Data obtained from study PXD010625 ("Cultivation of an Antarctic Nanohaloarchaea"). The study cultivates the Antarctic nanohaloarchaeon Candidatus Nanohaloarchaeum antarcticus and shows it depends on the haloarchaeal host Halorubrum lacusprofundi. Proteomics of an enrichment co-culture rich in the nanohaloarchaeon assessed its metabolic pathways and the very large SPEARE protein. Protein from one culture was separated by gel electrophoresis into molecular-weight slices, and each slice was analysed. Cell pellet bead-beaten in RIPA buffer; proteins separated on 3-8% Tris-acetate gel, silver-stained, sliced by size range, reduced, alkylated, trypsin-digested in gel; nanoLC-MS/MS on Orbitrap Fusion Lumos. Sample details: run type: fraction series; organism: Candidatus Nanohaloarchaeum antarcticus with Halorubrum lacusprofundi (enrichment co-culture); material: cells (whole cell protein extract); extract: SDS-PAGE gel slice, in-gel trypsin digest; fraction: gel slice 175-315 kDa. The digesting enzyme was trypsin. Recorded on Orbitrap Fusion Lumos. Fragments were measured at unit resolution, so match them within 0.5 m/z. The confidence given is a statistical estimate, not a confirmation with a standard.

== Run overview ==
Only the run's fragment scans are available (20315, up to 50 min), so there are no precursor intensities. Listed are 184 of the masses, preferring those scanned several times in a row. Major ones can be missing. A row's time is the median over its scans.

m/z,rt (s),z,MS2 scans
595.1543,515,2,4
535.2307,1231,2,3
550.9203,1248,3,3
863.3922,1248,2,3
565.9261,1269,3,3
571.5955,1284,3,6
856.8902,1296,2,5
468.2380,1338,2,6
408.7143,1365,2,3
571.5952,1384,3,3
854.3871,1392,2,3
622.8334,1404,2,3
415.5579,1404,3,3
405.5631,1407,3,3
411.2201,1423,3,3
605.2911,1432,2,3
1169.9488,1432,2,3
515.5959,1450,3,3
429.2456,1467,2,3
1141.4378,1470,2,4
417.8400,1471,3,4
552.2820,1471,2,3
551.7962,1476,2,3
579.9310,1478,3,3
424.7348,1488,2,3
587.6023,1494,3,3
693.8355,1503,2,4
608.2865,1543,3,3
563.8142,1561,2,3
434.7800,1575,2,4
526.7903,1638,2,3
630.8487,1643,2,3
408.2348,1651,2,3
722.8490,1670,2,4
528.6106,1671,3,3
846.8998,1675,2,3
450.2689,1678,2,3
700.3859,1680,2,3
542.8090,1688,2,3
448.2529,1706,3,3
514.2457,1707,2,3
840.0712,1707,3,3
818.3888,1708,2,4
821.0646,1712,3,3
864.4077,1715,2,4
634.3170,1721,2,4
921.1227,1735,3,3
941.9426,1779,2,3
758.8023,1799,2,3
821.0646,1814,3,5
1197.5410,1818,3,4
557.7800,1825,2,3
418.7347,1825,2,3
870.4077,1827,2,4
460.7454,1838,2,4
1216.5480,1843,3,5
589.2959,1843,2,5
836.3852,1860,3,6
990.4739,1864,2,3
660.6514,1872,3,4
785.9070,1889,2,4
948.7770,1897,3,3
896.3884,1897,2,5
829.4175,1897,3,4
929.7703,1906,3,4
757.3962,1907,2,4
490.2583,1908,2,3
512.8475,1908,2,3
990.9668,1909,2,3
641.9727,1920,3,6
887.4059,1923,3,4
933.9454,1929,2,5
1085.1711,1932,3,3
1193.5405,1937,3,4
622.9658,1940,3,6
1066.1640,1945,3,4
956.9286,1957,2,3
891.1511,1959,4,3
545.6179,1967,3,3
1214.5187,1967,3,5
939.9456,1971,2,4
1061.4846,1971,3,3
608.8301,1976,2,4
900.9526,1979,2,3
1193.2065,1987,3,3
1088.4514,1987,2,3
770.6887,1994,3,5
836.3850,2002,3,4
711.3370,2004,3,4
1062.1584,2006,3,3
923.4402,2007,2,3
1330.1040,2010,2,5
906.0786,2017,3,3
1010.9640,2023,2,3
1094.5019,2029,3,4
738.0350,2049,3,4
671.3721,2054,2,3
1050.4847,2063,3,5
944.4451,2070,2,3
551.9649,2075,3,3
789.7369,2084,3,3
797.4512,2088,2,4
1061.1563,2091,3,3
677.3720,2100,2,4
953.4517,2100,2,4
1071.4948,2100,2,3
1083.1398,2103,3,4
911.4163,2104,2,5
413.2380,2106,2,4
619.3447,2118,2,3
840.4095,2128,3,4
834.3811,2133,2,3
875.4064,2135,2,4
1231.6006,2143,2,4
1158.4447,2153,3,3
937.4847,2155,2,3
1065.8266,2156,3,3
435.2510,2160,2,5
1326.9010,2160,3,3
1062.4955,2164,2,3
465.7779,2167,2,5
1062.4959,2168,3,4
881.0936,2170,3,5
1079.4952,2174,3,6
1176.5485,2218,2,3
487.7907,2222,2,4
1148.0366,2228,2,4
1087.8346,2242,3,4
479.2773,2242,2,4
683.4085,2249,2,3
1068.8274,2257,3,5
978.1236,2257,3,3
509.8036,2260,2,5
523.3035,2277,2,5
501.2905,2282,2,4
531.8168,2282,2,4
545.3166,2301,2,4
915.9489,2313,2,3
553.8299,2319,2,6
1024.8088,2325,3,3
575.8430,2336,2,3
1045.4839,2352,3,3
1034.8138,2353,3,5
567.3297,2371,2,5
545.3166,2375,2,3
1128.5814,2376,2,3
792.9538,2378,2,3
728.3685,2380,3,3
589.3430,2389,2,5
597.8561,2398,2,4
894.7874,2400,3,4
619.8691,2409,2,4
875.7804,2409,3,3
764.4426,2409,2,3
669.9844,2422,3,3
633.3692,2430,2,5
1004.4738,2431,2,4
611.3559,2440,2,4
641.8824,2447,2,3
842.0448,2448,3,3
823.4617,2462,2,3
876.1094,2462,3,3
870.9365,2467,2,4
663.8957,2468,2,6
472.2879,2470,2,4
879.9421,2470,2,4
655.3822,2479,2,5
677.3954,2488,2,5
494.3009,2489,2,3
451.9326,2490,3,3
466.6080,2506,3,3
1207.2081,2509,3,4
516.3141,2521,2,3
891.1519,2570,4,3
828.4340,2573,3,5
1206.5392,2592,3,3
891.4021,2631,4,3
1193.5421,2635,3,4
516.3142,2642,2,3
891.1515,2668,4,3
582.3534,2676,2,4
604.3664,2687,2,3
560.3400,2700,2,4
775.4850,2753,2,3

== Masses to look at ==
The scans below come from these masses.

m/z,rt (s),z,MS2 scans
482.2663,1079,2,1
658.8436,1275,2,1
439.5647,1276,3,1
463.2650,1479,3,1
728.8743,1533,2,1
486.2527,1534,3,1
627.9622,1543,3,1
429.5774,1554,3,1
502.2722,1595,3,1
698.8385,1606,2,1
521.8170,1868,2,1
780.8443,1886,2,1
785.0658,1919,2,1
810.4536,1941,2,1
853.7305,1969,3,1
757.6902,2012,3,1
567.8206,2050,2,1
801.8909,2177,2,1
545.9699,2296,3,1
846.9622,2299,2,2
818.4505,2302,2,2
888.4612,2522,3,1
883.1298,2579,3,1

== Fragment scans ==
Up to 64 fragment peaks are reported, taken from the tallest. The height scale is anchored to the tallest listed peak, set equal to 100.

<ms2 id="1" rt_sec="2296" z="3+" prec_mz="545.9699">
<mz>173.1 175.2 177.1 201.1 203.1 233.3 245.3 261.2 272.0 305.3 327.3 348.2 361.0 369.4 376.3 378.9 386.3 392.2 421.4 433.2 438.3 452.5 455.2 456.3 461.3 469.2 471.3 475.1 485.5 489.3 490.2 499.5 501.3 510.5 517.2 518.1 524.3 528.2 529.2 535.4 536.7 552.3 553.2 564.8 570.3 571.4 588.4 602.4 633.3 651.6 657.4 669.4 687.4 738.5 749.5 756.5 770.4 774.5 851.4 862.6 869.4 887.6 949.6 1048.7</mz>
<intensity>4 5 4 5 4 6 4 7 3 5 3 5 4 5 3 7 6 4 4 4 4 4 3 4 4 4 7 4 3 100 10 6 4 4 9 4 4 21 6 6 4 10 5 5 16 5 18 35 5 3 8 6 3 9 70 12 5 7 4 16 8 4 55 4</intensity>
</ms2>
Ions assigned: 175.2 = a2, 201.1 = y2-NH3, 203.1 = b2, 305.3 = y3, 392.2 = y4, 471.3 = y5-H2O, 489.3 = y5, 490.2 = y5 iso1, 517.2 = b5, 570.3 = b6-H2O, 571.4 = b6-H2O iso1, 588.4 = b6, 602.4 = y6, 669.4 = b7-H2O, 687.4 = b7, 749.5 = y7, 756.5 = b8-H2O, 774.5 = b8, 862.6 = y8, 887.6 = b9, 949.6 = y9, 1048.7 = y10
Proposed sequence: TTSLNAVSLFIPSSAK
Estimated probability: 99%
Not ruled out: none close

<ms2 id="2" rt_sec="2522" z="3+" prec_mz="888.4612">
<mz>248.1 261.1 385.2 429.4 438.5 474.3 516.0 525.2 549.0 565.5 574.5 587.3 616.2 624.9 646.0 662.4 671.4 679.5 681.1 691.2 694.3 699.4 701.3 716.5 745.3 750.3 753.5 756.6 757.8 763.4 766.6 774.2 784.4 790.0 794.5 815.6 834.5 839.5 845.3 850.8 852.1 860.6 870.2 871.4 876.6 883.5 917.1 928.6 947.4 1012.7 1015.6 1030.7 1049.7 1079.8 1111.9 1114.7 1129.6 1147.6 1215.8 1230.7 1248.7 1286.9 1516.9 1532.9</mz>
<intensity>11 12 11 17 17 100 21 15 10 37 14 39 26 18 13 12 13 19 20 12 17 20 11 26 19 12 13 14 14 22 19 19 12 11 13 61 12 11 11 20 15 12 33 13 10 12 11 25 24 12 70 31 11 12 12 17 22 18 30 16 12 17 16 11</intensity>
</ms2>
Ions assigned: 248.1 = y2, 261.1 = b2, 474.3 = y4, 587.3 = y5 or b6-H2O, 624.9 = b13++, 662.4 = b7, 716.5 = y6, 763.4 = b8, 766.6 = b16-H2O++, 815.6 = y7, 876.6 = b9, 928.6 = y8, 947.4 = b10, 1015.6 = y9, 1114.7 = y10, 1147.6 = b12, 1215.8 = y11, 1230.7 = b13-H2O, 1248.7 = b13, 1286.9 = y12, 1516.9 = y14
Proposed sequence: LM[+15.9949]AGSEGTLATVTEATVSLVEIPETK
Estimated probability: 99%
Not ruled out: none close

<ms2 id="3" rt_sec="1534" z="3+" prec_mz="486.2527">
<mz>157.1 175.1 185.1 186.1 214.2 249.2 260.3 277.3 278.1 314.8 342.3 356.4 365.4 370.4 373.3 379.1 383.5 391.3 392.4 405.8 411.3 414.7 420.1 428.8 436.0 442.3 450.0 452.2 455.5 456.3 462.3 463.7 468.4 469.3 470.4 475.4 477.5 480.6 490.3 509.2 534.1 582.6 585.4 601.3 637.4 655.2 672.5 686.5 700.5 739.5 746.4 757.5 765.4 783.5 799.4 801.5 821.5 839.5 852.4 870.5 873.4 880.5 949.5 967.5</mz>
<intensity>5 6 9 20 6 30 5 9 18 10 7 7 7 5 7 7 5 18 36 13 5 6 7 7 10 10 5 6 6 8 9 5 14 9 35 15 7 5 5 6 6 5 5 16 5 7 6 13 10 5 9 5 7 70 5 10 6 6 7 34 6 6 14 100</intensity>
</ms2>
Ions assigned: 249.2 = a2, 277.3 = b2, 373.3 = b3-H2O, 391.3 = b3, 392.4 = y7++, 436.0 = y8++, 456.3 = y4, 475.4 = y9-H2O++, 490.3 = b4, 585.4 = y5, 672.5 = y12++, 686.5 = y6, 783.5 = y7, 870.5 = y8, 949.5 = y9-H2O, 967.5 = y9
Proposed sequence: LYNVPSPTEHTAK
Estimated probability: 99%
Not ruled out: none close

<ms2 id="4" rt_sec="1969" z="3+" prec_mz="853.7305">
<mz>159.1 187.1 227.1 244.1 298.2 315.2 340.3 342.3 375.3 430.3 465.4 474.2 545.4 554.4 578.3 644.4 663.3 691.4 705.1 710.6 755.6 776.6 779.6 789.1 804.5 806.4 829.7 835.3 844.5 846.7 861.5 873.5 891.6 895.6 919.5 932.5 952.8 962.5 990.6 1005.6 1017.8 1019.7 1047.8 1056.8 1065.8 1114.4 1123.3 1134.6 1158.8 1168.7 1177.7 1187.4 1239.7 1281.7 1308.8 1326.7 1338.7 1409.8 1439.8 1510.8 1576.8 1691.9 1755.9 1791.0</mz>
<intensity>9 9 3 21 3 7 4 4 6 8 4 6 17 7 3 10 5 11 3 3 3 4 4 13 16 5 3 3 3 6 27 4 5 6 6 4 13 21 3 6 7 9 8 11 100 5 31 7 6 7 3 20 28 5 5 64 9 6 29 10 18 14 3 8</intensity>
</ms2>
Ions assigned: 159.1 = a2, 187.1 = b2, 244.1 = b3, 315.2 = b4, 375.3 = y3, 430.3 = b5, 474.2 = y4, 545.4 = y5, 644.4 = y6, 789.1 = y15++, 804.5 = y7, 844.5 = y8-NH3, 846.7 = y16++, 861.5 = y8, 952.8 = y18++, 962.5 = y9, 1056.8 = y20-H2O++, 1065.8 = y20++, 1123.3 = y21++, 1158.8 = y22++, 1187.4 = y23++, 1239.7 = y12, 1326.7 = y13, 1439.8 = y14, 1576.8 = y15, 1691.9 = y16, 1755.9 = b18, 1791.0 = y17
Proposed sequence: DAGADPEIVDHLSGGYTGC[+57.0215]VAVAER
Estimated probability: 99%
Not ruled out: none close

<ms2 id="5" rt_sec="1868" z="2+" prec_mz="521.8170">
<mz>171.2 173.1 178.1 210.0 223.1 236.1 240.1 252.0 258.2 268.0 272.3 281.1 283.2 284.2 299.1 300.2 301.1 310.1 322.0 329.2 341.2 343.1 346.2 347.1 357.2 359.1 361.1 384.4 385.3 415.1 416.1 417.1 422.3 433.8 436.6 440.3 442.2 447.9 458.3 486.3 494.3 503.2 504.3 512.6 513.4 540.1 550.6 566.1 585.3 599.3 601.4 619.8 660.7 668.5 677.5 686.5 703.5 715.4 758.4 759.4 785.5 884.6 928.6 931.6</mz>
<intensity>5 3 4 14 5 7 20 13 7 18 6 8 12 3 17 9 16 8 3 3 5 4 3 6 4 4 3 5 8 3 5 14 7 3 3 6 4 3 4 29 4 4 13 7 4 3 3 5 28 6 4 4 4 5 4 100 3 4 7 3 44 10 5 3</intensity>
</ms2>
Ions assigned: 240.1 = b3-H2O, 258.2 = b3, 272.3 = y2, 329.2 = a4, 357.2 = b4, 385.3 = y3, 440.3 = b5-H2O, 458.3 = b5, 486.3 = y4, 585.3 = y5, 686.5 = y6, 785.5 = y7, 884.6 = y8
Proposed sequence: GTVVTVTLPR
Estimated probability: 99%
Not ruled out: none close

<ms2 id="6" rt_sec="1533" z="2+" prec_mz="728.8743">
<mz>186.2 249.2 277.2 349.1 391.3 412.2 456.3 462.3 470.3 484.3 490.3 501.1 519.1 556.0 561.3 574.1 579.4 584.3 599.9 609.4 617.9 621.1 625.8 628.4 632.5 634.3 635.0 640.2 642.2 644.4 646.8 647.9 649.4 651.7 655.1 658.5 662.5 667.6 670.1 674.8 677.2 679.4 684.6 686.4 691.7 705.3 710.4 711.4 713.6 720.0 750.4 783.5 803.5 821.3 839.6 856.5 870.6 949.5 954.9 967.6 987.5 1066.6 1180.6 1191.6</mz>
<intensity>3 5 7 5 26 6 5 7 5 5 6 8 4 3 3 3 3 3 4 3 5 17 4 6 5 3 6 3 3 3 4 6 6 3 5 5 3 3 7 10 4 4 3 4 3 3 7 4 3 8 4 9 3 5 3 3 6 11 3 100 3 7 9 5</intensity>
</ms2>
The same neutral mass as scan 3, in a different charge state and at about the same time. The peaks in common include that scan's b2, b3, b4, y4, y6, y7, y8 and y9.
Ions assigned: 249.2 = a2, 277.2 = b2, 391.3 = b3, 456.3 = y4, 462.3 = a4, 484.3 = y9++, 490.3 = b4, 686.4 = y6, 783.5 = y7, 870.6 = y8, 949.5 = y9-H2O, 967.6 = y9, 1066.6 = y10, 1180.6 = y11
Proposed sequence: LYNVPSPTEHTAK
Estimated probability: 99%
Not ruled out: none close

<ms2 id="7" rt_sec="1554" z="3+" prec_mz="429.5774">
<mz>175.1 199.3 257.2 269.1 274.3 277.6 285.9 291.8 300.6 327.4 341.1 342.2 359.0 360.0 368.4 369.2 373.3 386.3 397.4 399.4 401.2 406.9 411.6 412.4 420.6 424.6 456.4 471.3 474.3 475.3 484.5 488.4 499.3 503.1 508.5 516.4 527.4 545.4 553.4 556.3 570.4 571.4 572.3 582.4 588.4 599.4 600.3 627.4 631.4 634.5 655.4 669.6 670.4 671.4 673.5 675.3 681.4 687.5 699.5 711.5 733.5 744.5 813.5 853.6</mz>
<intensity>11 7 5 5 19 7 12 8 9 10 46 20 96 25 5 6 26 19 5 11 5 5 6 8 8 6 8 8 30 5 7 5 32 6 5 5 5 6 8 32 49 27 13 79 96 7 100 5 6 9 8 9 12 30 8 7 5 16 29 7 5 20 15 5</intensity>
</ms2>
Ions assigned: 175.1 = y1, 257.2 = y2-NH3, 274.3 = y2, 285.9 = y5-H2O++, 369.2 = b3-NH3, 373.3 = y3, 456.4 = y4-H2O, 471.3 = a4, 474.3 = y4, 475.3 = y4 iso1, 499.3 = b4, 582.4 = b5-H2O, 588.4 = y5, 600.3 = b5, 670.4 = y6-NH3, 681.4 = b6-H2O, 687.5 = y6, 699.5 = b6, 813.5 = b7
Proposed sequence: NRDLTVNTVVR
Estimated probability: 99%
Not ruled out: none close

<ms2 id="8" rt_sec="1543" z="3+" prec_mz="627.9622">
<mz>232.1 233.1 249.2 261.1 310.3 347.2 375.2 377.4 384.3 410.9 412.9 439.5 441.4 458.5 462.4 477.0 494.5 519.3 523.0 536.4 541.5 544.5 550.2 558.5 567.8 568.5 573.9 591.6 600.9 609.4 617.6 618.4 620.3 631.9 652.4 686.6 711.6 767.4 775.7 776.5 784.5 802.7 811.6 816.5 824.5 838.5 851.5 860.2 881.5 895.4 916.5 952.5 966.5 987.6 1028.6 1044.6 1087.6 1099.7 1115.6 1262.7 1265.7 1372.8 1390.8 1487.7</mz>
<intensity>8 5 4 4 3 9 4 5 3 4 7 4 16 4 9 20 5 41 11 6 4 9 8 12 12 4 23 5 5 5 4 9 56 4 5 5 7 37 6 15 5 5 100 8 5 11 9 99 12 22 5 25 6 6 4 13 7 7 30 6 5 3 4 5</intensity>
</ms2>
Ions assigned: 232.1 = y2, 261.1 = b2, 347.2 = y3, 384.3 = y7++, 462.4 = y4, 494.5 = b9++, 519.3 = y5, 523.0 = b10++, 558.5 = b11++, 567.8 = y17-H2O+++, 573.9 = y17+++, 620.3 = y6, 631.9 = b12++, 711.6 = y14++, 767.4 = y7, 811.6 = y16++, 838.5 = y8, 860.2 = y17++, 895.4 = y9, 916.5 = b8, 966.5 = y10, 987.6 = b9, 1044.6 = b10, 1115.6 = b11, 1262.7 = b12, 1265.7 = y13
Proposed sequence: YPAERPTTAGAFTGDDGR
Estimated probability: 99%
Not ruled out: none close

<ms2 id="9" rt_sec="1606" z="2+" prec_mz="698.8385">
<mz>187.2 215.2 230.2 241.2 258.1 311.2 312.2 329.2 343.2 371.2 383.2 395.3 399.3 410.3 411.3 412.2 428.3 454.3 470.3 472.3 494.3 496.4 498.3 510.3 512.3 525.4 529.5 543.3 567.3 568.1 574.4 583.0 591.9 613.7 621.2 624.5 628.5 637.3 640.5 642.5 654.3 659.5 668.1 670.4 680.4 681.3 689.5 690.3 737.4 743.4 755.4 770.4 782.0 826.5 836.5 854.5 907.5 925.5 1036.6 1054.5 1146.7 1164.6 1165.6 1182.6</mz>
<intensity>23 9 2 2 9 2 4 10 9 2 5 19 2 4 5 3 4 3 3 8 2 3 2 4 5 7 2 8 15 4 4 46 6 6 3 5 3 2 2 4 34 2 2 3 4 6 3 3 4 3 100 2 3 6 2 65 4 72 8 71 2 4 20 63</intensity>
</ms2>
Ions assigned: 187.2 = a2, 215.2 = b2, 343.2 = b3, 395.3 = y3, 472.3 = b4, 510.3 = y4, 525.4 = b5-H2O, 543.3 = b5, 567.3 = y5, 568.1 = y5 iso1, 583.0 = y11-H2O++, 591.9 = y11++, 637.3 = y6-NH3, 642.5 = b6, 654.3 = y6, 737.4 = y7-H2O, 743.4 = b7, 755.4 = y7, 854.5 = y8, 907.5 = y9-H2O, 925.5 = y9, 1054.5 = y10, 1164.6 = y11-H2O, 1165.6 = b11, 1182.6 = y11
Proposed sequence: TIQEAVTSGDYGR
Estimated probability: 99%
Not ruled out: none close

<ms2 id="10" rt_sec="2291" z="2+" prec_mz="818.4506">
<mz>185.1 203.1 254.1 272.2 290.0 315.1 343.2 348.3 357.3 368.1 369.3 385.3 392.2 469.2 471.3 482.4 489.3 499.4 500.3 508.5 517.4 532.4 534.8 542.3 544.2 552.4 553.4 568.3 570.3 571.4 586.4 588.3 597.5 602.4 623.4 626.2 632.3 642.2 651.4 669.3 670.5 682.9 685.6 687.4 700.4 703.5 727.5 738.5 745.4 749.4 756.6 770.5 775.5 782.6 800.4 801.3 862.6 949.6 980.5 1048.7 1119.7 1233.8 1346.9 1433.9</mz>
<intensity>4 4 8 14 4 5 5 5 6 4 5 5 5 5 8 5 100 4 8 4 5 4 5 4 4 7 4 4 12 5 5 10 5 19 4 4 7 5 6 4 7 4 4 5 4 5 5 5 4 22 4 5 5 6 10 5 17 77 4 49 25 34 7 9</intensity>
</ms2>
The same neutral mass as scan 1, in a different charge state and at about the same time. Recurring here: that scan's b7, y4, y5, y6, y7, y8, y9 and y10.
Ions assigned: 185.1 = b2-H2O, 203.1 = b2, 272.2 = b3-H2O, 385.3 = b4-H2O, 392.2 = y4, 471.3 = y5-H2O, 489.3 = y5, 499.4 = b5-H2O, 500.3 = b5-NH3, 517.4 = b5, 570.3 = b6-H2O, 588.3 = b6, 602.4 = y6, 670.5 = b7-NH3, 687.4 = b7, 749.4 = y7, 862.6 = y8, 949.6 = y9, 1048.7 = y10, 1119.7 = y11, 1233.8 = y12, 1346.9 = y13, 1433.9 = y14
Proposed sequence: TTSLNAVSLFIPSSAK
Estimated probability: 99%
Not ruled out: none close

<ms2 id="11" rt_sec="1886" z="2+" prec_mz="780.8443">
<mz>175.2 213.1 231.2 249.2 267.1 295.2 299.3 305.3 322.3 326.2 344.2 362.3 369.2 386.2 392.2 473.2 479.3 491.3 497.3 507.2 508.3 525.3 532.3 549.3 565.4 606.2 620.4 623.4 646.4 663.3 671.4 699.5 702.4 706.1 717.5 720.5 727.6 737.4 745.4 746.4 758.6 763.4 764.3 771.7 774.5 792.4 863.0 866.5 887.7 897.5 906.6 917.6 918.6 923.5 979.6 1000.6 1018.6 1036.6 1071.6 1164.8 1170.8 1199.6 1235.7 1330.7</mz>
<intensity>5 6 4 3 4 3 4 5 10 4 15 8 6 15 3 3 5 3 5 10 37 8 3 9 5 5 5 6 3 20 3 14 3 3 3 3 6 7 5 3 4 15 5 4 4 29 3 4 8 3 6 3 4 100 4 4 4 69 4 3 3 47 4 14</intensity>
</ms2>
Ions assigned: 175.2 = y1, 213.1 = b2-H2O, 231.2 = b2, 344.2 = b3-H2O, 362.3 = b3, 369.2 = y3-NH3, 386.2 = y3, 497.3 = a4, 507.2 = b4-H2O, 525.3 = b4, 532.3 = y4-NH3, 549.3 = y4, 620.4 = b5-H2O, 646.4 = y5-NH3, 663.3 = y5, 774.5 = y6-H2O, 792.4 = y6, 923.5 = y7, 1018.6 = y8-H2O, 1036.6 = y8, 1199.6 = y9, 1330.7 = y10
Proposed sequence: ETMYIMENYPNR
Estimated probability: 99%
Not ruled out: none close

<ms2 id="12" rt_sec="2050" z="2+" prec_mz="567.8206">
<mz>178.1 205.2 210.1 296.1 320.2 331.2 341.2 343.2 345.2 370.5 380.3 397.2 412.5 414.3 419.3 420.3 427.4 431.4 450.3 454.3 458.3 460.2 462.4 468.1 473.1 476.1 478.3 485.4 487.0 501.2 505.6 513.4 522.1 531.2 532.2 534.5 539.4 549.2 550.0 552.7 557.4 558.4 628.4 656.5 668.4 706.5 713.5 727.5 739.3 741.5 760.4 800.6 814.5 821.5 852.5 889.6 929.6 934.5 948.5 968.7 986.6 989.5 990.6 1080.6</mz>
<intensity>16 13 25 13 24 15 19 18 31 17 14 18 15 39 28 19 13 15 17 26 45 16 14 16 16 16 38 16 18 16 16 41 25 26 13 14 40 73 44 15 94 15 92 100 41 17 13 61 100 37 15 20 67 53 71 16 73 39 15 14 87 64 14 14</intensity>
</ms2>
Ions assigned: 205.2 = b2, 320.2 = b3, 345.2 = y3, 450.3 = a5, 458.3 = y4, 460.2 = b5-H2O, 478.3 = b5, 557.4 = y5, 656.5 = y6, 727.5 = y7, 814.5 = y8, 929.6 = y9, 986.6 = y10
Proposed sequence: FGDSAVVLGLR picked at isotope +1
Estimated probability: 99%
Not ruled out: none close

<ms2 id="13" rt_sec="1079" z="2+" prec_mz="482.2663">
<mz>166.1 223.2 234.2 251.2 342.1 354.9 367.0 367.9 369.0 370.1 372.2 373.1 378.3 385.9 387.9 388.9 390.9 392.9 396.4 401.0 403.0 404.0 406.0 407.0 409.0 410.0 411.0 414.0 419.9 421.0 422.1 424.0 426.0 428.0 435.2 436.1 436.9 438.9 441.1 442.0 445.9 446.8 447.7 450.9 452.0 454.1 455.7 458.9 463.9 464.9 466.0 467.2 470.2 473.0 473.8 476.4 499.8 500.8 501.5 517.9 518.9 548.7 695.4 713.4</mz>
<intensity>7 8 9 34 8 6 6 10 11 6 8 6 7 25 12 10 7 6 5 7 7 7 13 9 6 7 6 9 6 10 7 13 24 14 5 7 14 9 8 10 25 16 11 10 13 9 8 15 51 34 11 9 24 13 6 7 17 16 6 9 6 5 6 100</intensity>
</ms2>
Ions assigned: 223.2 = a2, 251.2 = b2, 372.2 = y3, 695.4 = y6-H2O, 713.4 = y6
Proposed sequence: LHPDEKPK
Estimated probability: 95%
Not ruled out: none close

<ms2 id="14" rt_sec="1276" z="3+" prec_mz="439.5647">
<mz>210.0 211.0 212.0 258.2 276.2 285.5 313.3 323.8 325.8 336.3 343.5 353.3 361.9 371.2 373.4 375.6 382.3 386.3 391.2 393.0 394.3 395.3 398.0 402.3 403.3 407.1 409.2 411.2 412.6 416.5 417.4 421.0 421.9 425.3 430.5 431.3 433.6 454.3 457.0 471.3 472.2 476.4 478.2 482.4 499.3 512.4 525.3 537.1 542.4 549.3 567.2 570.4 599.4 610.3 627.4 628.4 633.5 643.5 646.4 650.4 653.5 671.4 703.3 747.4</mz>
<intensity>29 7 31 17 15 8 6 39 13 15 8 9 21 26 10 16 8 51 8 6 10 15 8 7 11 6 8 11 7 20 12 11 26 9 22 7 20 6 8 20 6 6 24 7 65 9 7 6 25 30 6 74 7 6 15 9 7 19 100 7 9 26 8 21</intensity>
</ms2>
Ions assigned: 258.2 = b2, 276.2 = y2, 323.8 = y6++, 336.3 = b6++, 386.3 = b3, 391.2 = y3, 471.3 = a4, 478.2 = y4, 482.4 = b4-NH3, 499.3 = b4, 512.4 = b10-H2O++, 542.4 = a5, 549.3 = y5, 570.4 = b5, 646.4 = y6, 671.4 = b6, 747.4 = y7
Proposed sequence: RTQLATPASDEK
Estimated probability: 99%
Not ruled out: none close

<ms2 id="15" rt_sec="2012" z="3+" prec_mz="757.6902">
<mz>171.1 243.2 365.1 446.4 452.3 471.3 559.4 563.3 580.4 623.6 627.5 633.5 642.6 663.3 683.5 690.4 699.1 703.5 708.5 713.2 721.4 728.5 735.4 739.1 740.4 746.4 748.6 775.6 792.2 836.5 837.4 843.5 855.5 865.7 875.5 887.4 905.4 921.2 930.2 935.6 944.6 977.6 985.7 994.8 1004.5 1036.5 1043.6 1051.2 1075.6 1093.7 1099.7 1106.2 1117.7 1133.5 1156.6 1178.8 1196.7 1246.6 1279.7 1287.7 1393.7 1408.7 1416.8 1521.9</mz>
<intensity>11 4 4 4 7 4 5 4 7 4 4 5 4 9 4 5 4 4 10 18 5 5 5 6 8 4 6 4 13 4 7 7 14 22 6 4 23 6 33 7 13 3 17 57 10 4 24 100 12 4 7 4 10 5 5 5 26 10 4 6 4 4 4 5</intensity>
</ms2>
Ions assigned: 171.1 = b2, 365.1 = y3, 452.3 = y4, 580.4 = y5, 663.3 = y16+++, 690.4 = y6-H2O, 708.5 = y6, 792.2 = y13++, 855.5 = y7, 865.7 = y14++, 930.2 = y15++, 985.7 = y16-H2O++, 994.8 = y16++, 1051.2 = y17++, 1075.6 = b9, 1099.7 = y9, 1196.7 = y10, 1287.7 = b11, 1408.7 = y12-H2O, 1416.8 = b12
Proposed sequence: AVLEEFRDDPDEFQQSFAK
Estimated probability: 99%
Not ruled out: none close

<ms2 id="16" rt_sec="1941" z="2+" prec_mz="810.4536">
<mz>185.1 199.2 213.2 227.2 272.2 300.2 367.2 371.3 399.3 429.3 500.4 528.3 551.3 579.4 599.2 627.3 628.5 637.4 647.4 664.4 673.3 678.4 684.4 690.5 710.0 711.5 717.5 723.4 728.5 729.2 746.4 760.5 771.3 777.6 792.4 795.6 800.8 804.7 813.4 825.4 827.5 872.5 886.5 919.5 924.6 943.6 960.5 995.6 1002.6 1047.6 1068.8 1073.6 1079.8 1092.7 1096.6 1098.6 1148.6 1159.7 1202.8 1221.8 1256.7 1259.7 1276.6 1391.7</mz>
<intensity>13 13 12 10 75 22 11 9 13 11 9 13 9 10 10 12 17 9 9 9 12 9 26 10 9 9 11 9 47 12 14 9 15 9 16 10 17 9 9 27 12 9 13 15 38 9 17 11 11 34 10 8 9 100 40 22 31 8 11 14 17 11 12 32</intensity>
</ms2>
Ions assigned: 272.2 = a3, 300.2 = b3, 371.3 = a4, 399.3 = b4, 429.3 = y4-NH3, 500.4 = a5, 528.3 = b5, 678.4 = b7-H2O, 711.5 = y7-NH3, 728.5 = y7, 827.5 = y8, 924.6 = y9, 995.6 = y10, 1092.7 = y11, 1221.8 = y12, 1256.7 = b13-NH3
Proposed sequence: AVEVEPAPVPANVLSK
Estimated probability: 90%
Not ruled out: none close

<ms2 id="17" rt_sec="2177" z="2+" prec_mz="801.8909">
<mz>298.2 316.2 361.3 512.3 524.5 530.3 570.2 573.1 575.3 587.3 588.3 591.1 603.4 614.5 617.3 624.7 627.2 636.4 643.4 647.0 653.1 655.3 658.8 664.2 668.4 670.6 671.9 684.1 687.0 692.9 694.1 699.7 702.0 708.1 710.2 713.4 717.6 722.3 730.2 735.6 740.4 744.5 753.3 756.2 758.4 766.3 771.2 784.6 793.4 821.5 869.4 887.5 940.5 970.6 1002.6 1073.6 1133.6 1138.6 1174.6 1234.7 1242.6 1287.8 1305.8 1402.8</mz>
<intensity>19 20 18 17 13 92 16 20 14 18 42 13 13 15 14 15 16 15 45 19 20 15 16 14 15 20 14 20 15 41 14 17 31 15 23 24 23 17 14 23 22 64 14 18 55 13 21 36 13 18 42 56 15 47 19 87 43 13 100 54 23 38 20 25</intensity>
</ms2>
Ions assigned: 298.2 = b3-H2O, 316.2 = b3, 512.3 = b5-H2O or y5-H2O, 530.3 = y5 or b5, 643.4 = y6, 744.5 = y13++, 758.4 = y7, 887.5 = y8, 1073.6 = y9, 1174.6 = y10, 1287.8 = y11
Proposed sequence: DSILTWEDIPGNSR
Estimated probability: 99%
Not ruled out: none close

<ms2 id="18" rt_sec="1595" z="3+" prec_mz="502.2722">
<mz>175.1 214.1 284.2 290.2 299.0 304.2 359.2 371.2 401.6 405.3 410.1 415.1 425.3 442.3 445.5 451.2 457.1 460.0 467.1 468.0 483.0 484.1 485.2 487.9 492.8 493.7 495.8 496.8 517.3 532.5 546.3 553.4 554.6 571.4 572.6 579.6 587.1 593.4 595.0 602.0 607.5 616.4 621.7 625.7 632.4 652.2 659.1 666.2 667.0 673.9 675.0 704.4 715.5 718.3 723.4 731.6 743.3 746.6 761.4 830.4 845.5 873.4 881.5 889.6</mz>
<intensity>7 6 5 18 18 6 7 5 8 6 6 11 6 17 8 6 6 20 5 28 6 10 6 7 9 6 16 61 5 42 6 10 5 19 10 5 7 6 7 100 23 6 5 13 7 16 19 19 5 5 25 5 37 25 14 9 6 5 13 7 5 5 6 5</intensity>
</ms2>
Ions assigned: 175.1 = y1, 371.2 = y3, 425.3 = b4-NH3, 442.3 = b4, 468.0 = y7++, 532.5 = y8++, 553.4 = b5-H2O, 571.4 = b5, 607.5 = b10-H2O++ or y5-NH3, 625.7 = y10++, 666.2 = b11++ or y11-H2O++, 675.0 = y11++, 718.3 = b6, 881.5 = b7
Proposed sequence: RVADEFYPRPVR
Estimated probability: 99%
Not ruled out: none close

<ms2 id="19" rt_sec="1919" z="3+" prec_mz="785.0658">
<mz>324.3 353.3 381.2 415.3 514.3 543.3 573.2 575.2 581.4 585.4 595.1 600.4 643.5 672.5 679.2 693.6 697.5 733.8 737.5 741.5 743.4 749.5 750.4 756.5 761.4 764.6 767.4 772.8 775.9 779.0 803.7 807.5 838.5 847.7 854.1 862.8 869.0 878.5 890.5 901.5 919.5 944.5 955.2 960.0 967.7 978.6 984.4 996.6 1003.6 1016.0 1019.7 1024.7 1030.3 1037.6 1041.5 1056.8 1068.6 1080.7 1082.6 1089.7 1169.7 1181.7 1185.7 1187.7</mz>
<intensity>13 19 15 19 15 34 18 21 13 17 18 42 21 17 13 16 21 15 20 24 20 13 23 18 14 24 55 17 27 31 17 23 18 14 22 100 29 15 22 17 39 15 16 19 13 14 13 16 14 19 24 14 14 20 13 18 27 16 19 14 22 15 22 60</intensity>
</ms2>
Ions assigned: 543.3 = b5, 600.4 = y6, 693.6 = b13++, 737.5 = y7, 779.0 = precursor-H2O+++, 838.5 = y8, 955.2 = y18++, 1068.6 = y10, 1089.7 = b21++, 1185.7 = b11
Proposed sequence: SAERVLTELGEVTETHPGEAAR picked at isotope +1
Estimated probability: 99%
Not ruled out: none close

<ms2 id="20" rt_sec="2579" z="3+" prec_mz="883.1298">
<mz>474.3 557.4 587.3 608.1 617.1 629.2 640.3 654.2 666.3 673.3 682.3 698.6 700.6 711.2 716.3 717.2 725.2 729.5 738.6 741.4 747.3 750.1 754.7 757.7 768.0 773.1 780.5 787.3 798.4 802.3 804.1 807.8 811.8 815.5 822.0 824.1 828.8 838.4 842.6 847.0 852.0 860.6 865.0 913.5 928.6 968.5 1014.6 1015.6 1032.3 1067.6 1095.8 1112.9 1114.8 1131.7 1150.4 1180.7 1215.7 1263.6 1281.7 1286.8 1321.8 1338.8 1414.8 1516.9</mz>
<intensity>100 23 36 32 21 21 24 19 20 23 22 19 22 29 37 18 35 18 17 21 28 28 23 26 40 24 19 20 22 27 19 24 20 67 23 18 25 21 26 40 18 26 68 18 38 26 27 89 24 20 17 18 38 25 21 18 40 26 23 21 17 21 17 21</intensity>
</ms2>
Relative to scan 2, the neutral mass is about 15.99 Da lighter. Shared peaks include that scan's y6, y7, y8, y9, y10, y11, y12 and y14. Moved by the same mass, divided by the ion's charge: that scan's b8 to 747.3, b12 to 1131.7, b13++ to 617.1.
Ions assigned: 474.3 = y4, 587.3 = y5, 608.1 = b13-H2O++, 617.1 = b13++, 716.3 = y6, 717.2 = y6 iso1, 747.3 = b8, 750.1 = y14-H2O++, 815.5 = y7, 842.6 = b9-H2O, 860.6 = b18++ or b9, 913.5 = b10-H2O, 928.6 = y8, 1014.6 = b11-H2O, 1015.6 = y9, 1114.8 = y10, 1131.7 = b12, 1215.7 = y11, 1286.8 = y12, 1414.8 = b15-H2O, 1516.9 = y14
Proposed sequence: LMAGSEGTLATVTEATVSLVEIPETK
Estimated probability: 99%
Not ruled out: none close

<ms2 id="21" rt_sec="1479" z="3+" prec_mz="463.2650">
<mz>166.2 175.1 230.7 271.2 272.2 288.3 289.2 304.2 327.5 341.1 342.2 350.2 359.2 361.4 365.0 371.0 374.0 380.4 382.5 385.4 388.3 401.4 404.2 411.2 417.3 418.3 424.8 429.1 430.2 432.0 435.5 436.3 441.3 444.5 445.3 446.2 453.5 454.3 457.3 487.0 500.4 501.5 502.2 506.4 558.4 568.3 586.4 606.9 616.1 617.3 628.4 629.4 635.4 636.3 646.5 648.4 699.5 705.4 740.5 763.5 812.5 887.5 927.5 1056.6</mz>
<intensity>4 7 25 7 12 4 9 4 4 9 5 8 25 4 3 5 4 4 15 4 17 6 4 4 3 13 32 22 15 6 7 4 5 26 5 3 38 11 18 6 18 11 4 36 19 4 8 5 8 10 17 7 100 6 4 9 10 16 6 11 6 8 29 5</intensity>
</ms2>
Ions assigned: 175.1 = y1, 271.2 = y2-H2O, 272.2 = y2-NH3, 289.2 = y2, 388.3 = y3, 444.5 = b8++, 457.3 = precursor-H2O+++, 568.3 = b5-H2O, 586.4 = b5, 648.4 = y5, 705.4 = y6, 740.5 = b7, 887.5 = b8
Proposed sequence: VRKDSPGFIVNR
Estimated probability: 98%
Not ruled out: none close

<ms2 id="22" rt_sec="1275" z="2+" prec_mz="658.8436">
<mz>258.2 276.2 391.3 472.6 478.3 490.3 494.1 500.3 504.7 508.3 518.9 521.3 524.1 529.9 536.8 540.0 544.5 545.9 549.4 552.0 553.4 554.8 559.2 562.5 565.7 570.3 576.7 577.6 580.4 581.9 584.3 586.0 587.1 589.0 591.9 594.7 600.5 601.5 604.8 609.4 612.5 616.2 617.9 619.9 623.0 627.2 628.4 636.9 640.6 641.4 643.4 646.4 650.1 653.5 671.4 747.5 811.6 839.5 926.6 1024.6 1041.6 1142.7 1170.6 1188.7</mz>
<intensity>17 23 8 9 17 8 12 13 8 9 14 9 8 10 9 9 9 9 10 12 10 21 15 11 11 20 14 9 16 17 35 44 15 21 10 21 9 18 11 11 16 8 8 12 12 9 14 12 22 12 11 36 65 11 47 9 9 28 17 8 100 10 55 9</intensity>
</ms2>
Same neutral mass as scan 14, in a different charge state and at about the same time. Recurring here: scan 14's b5, b6, y2, y3, y4, y5, y6 and y7.
Ions assigned: 258.2 = b2, 276.2 = y2, 391.3 = y3, 478.3 = y4, 549.4 = y5, 553.4 = b5-NH3, 570.3 = b5, 586.0 = b11++, 646.4 = y6, 650.1 = precursor-H2O++, 671.4 = b6, 747.5 = y7, 811.6 = a8, 839.5 = b8, 926.6 = b9, 1024.6 = b10-NH3, 1041.6 = b10, 1170.6 = b11
Proposed sequence: RTQLATPASDEK
Estimated probability: 99%
Not ruled out: none close

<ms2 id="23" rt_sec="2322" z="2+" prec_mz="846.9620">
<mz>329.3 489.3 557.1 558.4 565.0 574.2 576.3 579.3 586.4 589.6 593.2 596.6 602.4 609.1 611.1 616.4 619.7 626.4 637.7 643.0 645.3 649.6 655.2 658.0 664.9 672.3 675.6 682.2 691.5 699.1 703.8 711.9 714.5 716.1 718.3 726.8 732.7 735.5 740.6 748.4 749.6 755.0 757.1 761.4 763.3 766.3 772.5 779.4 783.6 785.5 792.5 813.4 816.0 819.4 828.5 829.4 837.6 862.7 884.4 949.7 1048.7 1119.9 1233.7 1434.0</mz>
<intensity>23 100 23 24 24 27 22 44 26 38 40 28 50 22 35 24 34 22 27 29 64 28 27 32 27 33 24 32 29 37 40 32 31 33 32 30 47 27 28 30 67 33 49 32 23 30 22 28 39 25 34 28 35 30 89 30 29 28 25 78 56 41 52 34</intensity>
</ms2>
Against scan 1, this peptide measures about 57.02 Da heavier. The peaks in common include scan 1's y5, y6, y7, y8, y9 and y10. Shifted by that mass: scan 1's b6 to 645.3.
Ions assigned: 329.3 = b3-H2O, 489.3 = y5, 602.4 = y6, 645.3 = b6, 749.6 = y7, 813.4 = b8-H2O, 862.7 = y8, 949.7 = y9, 1048.7 = y10, 1119.9 = y11, 1233.7 = y12, 1434.0 = y14
Proposed sequence: [+57.0215]-TTSLNAVSLFIPSSAK
Estimated probability: 65%
Not ruled out: none close

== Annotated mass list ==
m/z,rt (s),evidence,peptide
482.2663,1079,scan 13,LHPDEKPK
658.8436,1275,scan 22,RTQLATPASDEK
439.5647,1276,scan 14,RTQLATPASDEK
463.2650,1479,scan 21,VRKDSPGFIVNR
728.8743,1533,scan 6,LYNVPSPTEHTAK
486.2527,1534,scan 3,LYNVPSPTEHTAK
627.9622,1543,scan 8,YPAERPTTAGAFTGDDGR
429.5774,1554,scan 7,NRDLTVNTVVR
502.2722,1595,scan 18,RVADEFYPRPVR
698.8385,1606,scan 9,TIQEAVTSGDYGR
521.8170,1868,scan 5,GTVVTVTLPR
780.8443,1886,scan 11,ETMYIMENYPNR
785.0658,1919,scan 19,SAERVLTELGEVTETHPGEAAR picked at isotope +1
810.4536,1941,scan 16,AVEVEPAPVPANVLSK
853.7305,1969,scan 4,DAGADPEIVDHLSGGYTGC[+57.0215]VAVAER
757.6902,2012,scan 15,AVLEEFRDDPDEFQQSFAK
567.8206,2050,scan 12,FGDSAVVLGLR picked at isotope +1
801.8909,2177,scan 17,DSILTWEDIPGNSR
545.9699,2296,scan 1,TTSLNAVSLFIPSSAK
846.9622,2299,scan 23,[+57.0215]-TTSLNAVSLFIPSSAK (uncertain)
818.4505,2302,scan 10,TTSLNAVSLFIPSSAK
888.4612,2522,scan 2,LM[+15.9949]AGSEGTLATVTEATVSLVEIPETK
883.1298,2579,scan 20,LMAGSEGTLATVTEATVSLVEIPETK